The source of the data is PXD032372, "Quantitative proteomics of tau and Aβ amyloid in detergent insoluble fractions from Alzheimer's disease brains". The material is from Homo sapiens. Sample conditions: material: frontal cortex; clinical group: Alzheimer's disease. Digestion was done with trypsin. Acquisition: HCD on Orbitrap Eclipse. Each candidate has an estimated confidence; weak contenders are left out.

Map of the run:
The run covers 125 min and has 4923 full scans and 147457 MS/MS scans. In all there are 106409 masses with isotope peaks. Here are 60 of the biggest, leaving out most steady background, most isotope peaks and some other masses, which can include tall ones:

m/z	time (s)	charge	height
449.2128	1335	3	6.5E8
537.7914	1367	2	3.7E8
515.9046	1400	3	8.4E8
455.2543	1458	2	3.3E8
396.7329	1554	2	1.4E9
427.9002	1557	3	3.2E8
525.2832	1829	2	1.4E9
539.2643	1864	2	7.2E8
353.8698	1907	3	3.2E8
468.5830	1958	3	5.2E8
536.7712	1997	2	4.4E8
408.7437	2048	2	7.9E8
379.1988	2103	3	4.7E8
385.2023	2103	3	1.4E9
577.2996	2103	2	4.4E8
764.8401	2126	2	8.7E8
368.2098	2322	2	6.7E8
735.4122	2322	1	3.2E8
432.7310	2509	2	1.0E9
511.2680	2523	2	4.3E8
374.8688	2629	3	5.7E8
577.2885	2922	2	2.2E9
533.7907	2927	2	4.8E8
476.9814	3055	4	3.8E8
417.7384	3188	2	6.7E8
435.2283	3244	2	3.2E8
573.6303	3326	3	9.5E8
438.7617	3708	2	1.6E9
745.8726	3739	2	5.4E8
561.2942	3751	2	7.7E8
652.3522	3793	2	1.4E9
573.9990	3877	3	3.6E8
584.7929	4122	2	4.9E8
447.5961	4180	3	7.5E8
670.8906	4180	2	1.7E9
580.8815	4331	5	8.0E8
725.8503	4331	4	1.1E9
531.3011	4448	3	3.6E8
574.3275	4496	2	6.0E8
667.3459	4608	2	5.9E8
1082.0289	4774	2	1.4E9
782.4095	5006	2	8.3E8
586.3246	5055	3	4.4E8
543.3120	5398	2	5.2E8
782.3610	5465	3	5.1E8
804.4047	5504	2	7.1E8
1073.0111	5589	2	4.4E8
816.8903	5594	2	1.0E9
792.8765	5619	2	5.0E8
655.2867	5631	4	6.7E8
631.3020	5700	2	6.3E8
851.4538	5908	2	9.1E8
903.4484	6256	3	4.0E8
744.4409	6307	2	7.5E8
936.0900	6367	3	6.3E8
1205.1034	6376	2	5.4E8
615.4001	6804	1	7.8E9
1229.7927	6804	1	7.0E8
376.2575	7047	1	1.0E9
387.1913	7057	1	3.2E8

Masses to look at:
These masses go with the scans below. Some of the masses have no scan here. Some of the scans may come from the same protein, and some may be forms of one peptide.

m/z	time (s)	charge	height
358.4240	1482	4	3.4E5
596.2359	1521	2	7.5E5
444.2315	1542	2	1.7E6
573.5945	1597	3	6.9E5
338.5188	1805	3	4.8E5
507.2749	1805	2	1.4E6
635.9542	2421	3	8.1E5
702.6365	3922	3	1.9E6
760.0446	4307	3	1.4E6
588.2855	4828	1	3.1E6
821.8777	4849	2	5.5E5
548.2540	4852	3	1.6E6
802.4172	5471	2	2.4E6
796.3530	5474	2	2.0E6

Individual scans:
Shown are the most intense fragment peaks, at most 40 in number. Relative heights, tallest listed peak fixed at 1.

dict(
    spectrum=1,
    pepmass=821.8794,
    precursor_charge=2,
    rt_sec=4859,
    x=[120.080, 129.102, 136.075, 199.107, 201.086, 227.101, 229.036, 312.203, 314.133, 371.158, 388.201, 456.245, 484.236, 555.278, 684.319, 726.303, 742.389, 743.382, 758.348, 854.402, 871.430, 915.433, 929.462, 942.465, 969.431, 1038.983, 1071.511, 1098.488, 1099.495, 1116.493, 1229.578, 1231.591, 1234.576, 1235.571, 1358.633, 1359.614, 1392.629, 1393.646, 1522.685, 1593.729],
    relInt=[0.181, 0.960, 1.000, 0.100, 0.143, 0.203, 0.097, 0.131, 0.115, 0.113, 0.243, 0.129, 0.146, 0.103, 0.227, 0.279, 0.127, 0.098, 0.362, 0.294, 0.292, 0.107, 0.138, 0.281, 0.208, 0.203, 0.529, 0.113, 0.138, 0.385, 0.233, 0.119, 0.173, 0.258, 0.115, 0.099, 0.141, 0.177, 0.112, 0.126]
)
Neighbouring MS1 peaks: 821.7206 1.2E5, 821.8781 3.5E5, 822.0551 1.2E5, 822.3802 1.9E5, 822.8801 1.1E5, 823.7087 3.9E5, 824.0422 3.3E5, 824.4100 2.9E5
Ranking:
1. HFEDWIDLEPEGR 0.60
Source protein: Protein kinase C epsilon type (PRKCE, Q02156), if the peptide is right
Peak labels: F immonium at 120.080 | y(10) at 1229.578 | y(11) at 1358.633

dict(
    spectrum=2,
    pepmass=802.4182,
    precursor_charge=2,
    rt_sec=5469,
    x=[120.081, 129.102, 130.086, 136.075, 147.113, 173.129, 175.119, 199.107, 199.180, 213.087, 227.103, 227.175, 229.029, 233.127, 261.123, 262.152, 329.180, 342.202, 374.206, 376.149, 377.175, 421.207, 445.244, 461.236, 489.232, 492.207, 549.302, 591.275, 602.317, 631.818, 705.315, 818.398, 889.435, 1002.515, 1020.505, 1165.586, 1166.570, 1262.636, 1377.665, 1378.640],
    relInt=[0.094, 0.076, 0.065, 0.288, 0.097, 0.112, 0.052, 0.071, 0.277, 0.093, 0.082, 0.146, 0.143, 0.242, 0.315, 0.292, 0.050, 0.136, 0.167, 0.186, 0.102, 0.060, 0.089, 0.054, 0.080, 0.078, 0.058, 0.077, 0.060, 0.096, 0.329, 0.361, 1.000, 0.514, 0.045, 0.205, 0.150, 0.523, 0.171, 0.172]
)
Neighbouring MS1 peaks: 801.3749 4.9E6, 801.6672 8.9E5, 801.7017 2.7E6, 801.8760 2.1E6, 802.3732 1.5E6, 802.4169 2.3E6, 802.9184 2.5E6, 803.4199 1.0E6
Ranking:
1. LLDPYIALNVDDSR 0.99
Source protein: Protein kinase C epsilon type (PRKCE, Q02156)
Peak labels: Y immonium at 136.075 | y(1) at 175.119 | a(2) at 199.180 | DP internal at 213.087 | b(2) at 227.175 | PY-CO internal at 233.127 | PY internal at 261.123 | y(2) at 262.152 | b(3) at 342.202 | PYI internal at 374.206 | DPY internal at 376.149 | y(3) at 377.175 | PYIA internal at 445.244 | LDPY internal at 489.232 | y(4) at 492.207 | y(5) at 591.275 | b(5) at 602.317 | y(11)++ at 631.818 | y(6) at 705.315 | y(7) at 818.398 | y(8) at 889.435 | y(9) at 1002.515 | y(10) at 1165.586 | y(11) at 1262.636 | y(12) at 1377.665

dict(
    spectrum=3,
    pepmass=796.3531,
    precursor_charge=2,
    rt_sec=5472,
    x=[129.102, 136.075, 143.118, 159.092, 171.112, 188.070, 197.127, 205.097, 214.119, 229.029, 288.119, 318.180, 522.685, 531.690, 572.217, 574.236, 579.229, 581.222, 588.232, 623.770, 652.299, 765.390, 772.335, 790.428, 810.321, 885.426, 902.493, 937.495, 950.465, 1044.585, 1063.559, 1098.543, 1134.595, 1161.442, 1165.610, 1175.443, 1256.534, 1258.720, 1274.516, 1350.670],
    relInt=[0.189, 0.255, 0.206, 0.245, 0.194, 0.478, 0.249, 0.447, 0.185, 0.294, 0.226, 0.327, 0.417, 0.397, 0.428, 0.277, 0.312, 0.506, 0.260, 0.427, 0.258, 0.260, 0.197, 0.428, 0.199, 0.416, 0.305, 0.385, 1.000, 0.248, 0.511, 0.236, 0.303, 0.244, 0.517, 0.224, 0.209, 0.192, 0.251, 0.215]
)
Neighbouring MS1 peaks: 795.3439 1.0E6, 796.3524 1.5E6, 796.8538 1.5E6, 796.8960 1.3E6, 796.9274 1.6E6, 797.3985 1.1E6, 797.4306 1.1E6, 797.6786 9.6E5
Ranking:
1. VPTFC(cam)DHC(cam)GSLLW 0.85
Source protein: Protein kinase C epsilon type (PRKCE, Q02156) (or a close relative)
Peak labels: W immonium at 159.092 | b(2) at 197.127 | y(1) at 205.097 | y(2) at 318.180 | b(10)-H2O++ at 572.217 | y(9)++ at 574.236 | b(10)++ at 581.222 | b(10) at 1161.442 | b(11)-H2O at 1256.534 | b(11) at 1274.516

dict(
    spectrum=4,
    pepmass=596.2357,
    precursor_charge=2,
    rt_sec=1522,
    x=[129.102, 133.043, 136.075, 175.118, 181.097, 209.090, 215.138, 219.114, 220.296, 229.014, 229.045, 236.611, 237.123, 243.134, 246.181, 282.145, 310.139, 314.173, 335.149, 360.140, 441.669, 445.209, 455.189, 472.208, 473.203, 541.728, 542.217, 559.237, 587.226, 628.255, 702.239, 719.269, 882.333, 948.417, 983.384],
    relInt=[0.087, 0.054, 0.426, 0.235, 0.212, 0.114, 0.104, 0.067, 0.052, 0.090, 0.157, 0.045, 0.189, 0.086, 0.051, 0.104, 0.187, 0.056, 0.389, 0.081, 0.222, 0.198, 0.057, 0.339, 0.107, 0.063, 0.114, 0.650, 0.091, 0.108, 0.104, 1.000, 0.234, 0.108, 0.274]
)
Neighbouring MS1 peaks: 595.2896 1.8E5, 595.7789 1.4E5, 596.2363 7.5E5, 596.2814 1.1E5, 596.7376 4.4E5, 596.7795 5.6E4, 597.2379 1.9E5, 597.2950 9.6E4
Ranking:
1. (pyro)-QPTYC(cam)SHC(cam)R 0.99
Source protein: Protein kinase C epsilon type (PRKCE, Q02156) (or a close relative)
Peak labels: C(cam) immonium at 133.043 | Y immonium at 136.075 | y(1) at 175.118 | a(2) at 181.097 | b(2) at 209.090 | a(3) at 282.145 | b(3) at 310.139 | y(2) at 335.149 | y(5)++ at 360.140 | y(6)++ at 441.669 | a(4) at 445.209 | b(4)-H2O at 455.189 | y(3) at 472.208 | b(4) at 473.203 | y(4)-NH3 at 542.217 | y(4) at 559.237 | parent-H2O++ at 587.226 | y(5)-NH3 at 702.239 | y(5) at 719.269 | y(6) at 882.333 | y(7) at 983.384

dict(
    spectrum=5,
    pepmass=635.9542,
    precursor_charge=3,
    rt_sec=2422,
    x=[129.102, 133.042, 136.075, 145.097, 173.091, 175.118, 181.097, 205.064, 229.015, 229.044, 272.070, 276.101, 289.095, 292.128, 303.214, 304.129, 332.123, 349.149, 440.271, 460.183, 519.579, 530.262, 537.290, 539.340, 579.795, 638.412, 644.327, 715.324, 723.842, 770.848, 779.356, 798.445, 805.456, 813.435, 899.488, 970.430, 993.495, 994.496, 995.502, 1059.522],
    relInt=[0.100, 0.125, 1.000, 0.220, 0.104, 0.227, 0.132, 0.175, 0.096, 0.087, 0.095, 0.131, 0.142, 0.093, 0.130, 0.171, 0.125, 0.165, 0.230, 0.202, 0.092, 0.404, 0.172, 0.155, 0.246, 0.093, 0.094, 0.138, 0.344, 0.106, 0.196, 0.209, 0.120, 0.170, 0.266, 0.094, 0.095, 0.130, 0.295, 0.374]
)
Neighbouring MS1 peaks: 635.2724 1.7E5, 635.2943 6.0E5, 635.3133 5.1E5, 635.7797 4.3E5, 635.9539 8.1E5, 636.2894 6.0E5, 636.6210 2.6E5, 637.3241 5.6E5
Ranking:
1. (pyro)-QGYQC(cam)QVC(cam)TC(cam)VVHKR 0.99
Source protein: Protein kinase C epsilon type (PRKCE, Q02156) (or a close relative)
Peak labels: C(cam) immonium at 133.042 | Y immonium at 136.075 | y(1) at 175.118 | QC(cam) internal at 289.095 | YQ internal at 292.128 | y(2) at 303.214 | a(3) at 304.129 | b(3) at 332.123 | GYQ internal at 349.149 | y(3) at 440.271 | b(4) at 460.183 | y(8)++ at 530.262 | y(4) at 539.340 | y(9)++ at 579.795 | y(5) at 638.412 | y(11)-NH3++ at 715.324 | y(11)++ at 723.842 | y(12)-NH3++ at 779.356 | y(6) at 798.445 | y(7) at 899.488 | y(8) at 1059.522

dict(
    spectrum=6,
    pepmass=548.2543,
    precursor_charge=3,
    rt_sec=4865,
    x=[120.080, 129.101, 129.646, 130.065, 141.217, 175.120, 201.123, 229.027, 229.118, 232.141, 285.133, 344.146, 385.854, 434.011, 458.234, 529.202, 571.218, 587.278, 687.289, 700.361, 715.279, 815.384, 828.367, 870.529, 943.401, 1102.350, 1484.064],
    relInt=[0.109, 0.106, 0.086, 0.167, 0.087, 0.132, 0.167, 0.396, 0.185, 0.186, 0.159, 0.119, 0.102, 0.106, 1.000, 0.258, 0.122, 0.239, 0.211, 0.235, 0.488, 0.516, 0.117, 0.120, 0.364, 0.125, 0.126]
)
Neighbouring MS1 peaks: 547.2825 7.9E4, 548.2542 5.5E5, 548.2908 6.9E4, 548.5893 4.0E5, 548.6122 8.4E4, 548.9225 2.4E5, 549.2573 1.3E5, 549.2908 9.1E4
Ranking:
1. HFEDWIDLEPEGR 0.99
Source protein: Protein kinase C epsilon type (PRKCE, Q02156)
Peak labels: F immonium at 120.080 | y(1) at 175.120 | ID-CO internal at 201.123 | ID internal at 229.118 | y(2) at 232.141 | b(2) at 285.133 | y(4) at 458.234 | b(4) at 529.202 | y(5) at 587.278 | a(5) at 687.289 | y(6) at 700.361 | b(5) at 715.279 | y(7) at 815.384 | b(6) at 828.367 | b(7) at 943.401

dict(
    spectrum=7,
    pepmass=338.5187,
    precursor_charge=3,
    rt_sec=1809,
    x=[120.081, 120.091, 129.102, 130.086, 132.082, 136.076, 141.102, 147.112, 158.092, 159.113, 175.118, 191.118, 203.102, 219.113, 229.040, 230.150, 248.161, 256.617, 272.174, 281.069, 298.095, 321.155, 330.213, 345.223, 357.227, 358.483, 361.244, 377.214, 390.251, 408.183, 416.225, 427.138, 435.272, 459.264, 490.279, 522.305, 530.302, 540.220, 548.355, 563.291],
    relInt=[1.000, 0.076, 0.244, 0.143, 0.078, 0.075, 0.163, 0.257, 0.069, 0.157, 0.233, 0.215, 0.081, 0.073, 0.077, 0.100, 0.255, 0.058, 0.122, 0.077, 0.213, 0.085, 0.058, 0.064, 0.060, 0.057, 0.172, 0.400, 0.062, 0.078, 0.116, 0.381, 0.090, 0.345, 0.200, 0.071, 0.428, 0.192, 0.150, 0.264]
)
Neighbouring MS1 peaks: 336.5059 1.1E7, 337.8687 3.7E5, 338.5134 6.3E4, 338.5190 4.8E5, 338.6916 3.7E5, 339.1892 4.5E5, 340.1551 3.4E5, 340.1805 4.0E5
Ranking:
1. C(cam)HELIITK 0.99
Source protein: Protein kinase C epsilon type (PRKCE, Q02156)
Peak labels: y(1)-H2O at 129.102 | y(1)-NH3 at 130.086 | y(1) at 147.112 | y(2)-H2O at 230.150 | y(2) at 248.161 | b(2) at 298.095 | y(3) at 361.244 | b(3) at 427.138 | b(4) at 540.220

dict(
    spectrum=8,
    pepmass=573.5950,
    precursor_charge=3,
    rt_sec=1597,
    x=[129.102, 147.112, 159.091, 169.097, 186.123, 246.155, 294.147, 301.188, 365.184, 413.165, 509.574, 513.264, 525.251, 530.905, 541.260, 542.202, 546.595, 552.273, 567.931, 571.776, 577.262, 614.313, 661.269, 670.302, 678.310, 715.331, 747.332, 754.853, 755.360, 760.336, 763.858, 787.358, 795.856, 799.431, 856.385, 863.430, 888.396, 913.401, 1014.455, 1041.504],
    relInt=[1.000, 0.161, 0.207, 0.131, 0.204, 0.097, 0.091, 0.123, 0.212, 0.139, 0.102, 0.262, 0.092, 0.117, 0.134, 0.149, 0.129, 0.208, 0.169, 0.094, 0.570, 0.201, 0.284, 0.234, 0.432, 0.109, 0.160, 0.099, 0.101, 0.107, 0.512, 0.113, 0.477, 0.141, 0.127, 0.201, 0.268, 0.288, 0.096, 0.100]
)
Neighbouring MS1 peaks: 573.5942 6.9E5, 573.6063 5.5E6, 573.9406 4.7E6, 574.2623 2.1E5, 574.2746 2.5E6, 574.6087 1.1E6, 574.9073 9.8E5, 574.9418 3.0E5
Ranking:
1. RC(cam)ETNVAPNC(cam)GVDAR 0.90
Source protein: Protein kinase C epsilon type (PRKCE, Q02156)
Peak labels: y(2) at 246.155 | b(5) at 661.269 | b(6) at 760.336 | y(8) at 888.396
Probably co-isolated: KPAEDEWGKTPDAM(ox)K, 3+, precursor 573.60. Ions: y(1) at 147.112 | y(2) at 294.147 | y(3) at 365.184 | b(5) at 541.260 | y(5) at 577.262 | b(6) at 670.302 | y(6) at 678.310 | b(7) at 856.385 | y(8) at 863.430 | b(8) at 913.401 | b(9) at 1041.504

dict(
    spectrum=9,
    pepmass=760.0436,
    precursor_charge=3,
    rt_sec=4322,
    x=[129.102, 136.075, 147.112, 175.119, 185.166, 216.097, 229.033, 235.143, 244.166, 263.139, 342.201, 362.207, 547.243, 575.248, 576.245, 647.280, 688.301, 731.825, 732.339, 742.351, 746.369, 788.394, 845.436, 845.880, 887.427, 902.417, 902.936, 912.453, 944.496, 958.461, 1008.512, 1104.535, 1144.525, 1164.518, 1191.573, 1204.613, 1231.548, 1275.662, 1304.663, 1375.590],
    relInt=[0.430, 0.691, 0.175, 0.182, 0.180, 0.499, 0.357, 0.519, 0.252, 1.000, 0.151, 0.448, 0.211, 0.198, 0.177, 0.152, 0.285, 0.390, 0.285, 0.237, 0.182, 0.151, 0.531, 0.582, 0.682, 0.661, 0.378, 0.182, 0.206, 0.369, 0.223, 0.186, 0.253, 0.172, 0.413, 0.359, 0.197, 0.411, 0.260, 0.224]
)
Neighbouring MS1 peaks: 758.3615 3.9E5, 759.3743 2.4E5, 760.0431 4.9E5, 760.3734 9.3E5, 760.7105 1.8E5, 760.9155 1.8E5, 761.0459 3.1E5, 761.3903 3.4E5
Ranking:
1. VYVIIDLSGSSGEAPKDNEER 0.99
Source protein: Protein kinase C epsilon type (PRKCE, Q02156)
Peak labels: Y immonium at 136.075 | y(1) at 175.119 | a(2) at 235.143 | b(2) at 263.139 | IID internal at 342.201 | b(3) at 362.207 | y(4) at 547.243 | y(13)++ at 688.301 | y(14)++ at 731.825 | y(16)++ at 845.880 | y(7) at 887.427 | y(17)++ at 902.417 | y(8) at 958.461 | y(19)++ at 1008.512 | y(10) at 1144.525 | y(11) at 1231.548 | y(13) at 1375.590
Probably co-isolated: SQLSC(cam)VVVDDIER, 2+, precursor 760.37. Ions: b(2) at 216.097 | b(5) at 576.245 | y(6) at 746.369 | y(7) at 845.436 | y(9) at 1104.535 | y(10) at 1191.573

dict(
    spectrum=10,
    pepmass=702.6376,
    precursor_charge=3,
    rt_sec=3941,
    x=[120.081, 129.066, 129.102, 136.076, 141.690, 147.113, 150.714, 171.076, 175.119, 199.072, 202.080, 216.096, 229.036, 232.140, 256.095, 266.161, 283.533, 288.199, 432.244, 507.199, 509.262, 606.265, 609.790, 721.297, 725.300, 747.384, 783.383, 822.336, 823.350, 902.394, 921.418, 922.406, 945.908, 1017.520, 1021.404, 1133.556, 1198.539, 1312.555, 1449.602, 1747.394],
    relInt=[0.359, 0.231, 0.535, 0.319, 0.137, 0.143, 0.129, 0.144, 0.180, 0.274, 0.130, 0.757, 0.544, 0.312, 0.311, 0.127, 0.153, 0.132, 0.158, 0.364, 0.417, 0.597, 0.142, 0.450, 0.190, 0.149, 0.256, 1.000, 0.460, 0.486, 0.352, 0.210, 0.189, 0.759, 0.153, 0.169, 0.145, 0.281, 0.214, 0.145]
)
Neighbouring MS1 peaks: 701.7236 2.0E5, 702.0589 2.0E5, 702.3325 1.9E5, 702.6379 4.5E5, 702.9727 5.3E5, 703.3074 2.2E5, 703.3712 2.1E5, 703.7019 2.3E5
Ranking:
1. TNSPAWHDEFVTDVC(cam)N(deam)GR 0.99
Source protein: Protein kinase C epsilon type (PRKCE, Q02156)
Peak labels: F immonium at 120.081 | y(1) at 175.119 | b(2)-NH3 at 199.072 | NS internal at 202.080 | b(2) at 216.096 | y(2) at 232.140 | y(4) at 507.199 | y(5) at 606.265 | y(6) at 721.297 | y(12)++ at 725.300 | y(7) at 822.336 | y(15)++ at 902.394 | y(8) at 921.418 | y(16)++ at 945.908 | b(9)-NH3 at 1021.404 | y(11) at 1312.555 | y(12) at 1449.602

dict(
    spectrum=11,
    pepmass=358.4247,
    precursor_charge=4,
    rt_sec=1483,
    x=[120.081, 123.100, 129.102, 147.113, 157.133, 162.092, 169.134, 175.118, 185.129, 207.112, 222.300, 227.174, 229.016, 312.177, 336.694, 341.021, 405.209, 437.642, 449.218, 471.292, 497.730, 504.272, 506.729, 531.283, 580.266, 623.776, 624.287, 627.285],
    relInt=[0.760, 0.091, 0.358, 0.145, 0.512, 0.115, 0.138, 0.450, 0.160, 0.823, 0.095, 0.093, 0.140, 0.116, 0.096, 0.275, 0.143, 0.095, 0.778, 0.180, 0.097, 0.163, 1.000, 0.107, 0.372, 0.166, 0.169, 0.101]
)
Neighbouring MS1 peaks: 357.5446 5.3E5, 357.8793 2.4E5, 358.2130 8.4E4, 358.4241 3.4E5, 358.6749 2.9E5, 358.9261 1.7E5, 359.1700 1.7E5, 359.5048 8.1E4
Ranking:
1. ALSFDNRGEEHR 0.99
Source protein: Protein kinase C epsilon type (PRKCE, Q02156)
Peak labels: F immonium at 120.081 | a(2) at 157.133 | y(1) at 175.118 | b(2) at 185.129 | y(2) at 312.177 | y(7)++ at 449.218 | y(8)-H2O++ at 497.730 | y(8)++ at 506.729 | y(9)++ at 580.266 | y(10)++ at 623.776 | y(5) at 627.285

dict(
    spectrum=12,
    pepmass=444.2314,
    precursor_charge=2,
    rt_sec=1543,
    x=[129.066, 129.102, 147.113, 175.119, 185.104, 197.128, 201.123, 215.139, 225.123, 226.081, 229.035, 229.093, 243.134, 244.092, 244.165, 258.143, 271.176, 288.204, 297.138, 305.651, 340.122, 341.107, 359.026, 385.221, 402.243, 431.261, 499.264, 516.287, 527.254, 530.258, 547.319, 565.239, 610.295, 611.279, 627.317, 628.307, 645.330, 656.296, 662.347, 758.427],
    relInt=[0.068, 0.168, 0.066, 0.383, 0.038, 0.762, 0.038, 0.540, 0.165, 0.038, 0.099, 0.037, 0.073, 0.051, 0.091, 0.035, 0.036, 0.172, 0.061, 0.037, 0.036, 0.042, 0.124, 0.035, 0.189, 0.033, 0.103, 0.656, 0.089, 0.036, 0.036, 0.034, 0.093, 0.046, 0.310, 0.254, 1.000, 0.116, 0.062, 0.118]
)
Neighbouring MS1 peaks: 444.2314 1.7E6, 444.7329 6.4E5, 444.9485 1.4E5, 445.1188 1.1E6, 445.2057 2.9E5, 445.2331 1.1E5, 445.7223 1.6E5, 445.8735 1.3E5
Ranking:
1. ELENNIR 0.99
Source protein: Protein kinase C epsilon type (PRKCE, Q02156)
Peak labels: y(1) at 175.119 | a(2) at 215.139 | b(2)-H2O at 225.123 | EN-H2O internal at 226.081 | NN internal at 229.093 | b(2) at 243.134 | EN internal at 244.092 | y(2)-NH3 at 271.176 | y(2) at 288.204 | y(3)-NH3 at 385.221 | y(3) at 402.243 | y(4)-NH3 at 499.264 | y(4) at 516.287 | y(5)-H2O at 627.317 | y(5)-NH3 at 628.307 | y(5) at 645.330

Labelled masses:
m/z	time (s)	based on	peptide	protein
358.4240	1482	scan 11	ALSFDNRGEEHR	PRKCE
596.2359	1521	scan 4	(pyro)-QPTYC(cam)SHC(cam)R	PRKCE (or a close relative)
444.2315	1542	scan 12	ELENNIR	PRKCE
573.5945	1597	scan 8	RC(cam)ETNVAPNC(cam)GVDAR	PRKCE
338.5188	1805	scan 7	C(cam)HELIITK	PRKCE
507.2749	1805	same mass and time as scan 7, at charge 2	C(cam)HELIITK	PRKCE
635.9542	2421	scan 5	(pyro)-QGYQC(cam)QVC(cam)TC(cam)VVHKR	PRKCE (or a close relative)
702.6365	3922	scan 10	TNSPAWHDEFVTDVC(cam)N(deam)GR	PRKCE
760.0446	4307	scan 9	VYVIIDLSGSSGEAPKDNEER	PRKCE
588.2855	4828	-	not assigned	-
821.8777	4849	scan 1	HFEDWIDLEPEGR (uncertain)	PRKCE, if the peptide is right
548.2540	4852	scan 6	HFEDWIDLEPEGR	PRKCE
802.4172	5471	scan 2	LLDPYIALNVDDSR	PRKCE
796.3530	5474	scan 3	VPTFC(cam)DHC(cam)GSLLW	PRKCE (or a close relative)

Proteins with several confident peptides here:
- Scans 2, 3, 4, 5, 6, 7, 8, 9, 10, 11 and 12: 11 peptides of Protein kinase C epsilon type (PRKCE, Q02156). These scans cover residues 37-50, 60-77, 112-145, 179-187, 197-219, 252-264, 283-297, 358-364 and 366-377 of its 737 residues. 3 of the peptides could also come from a close relative. Scan 1 may belong here too.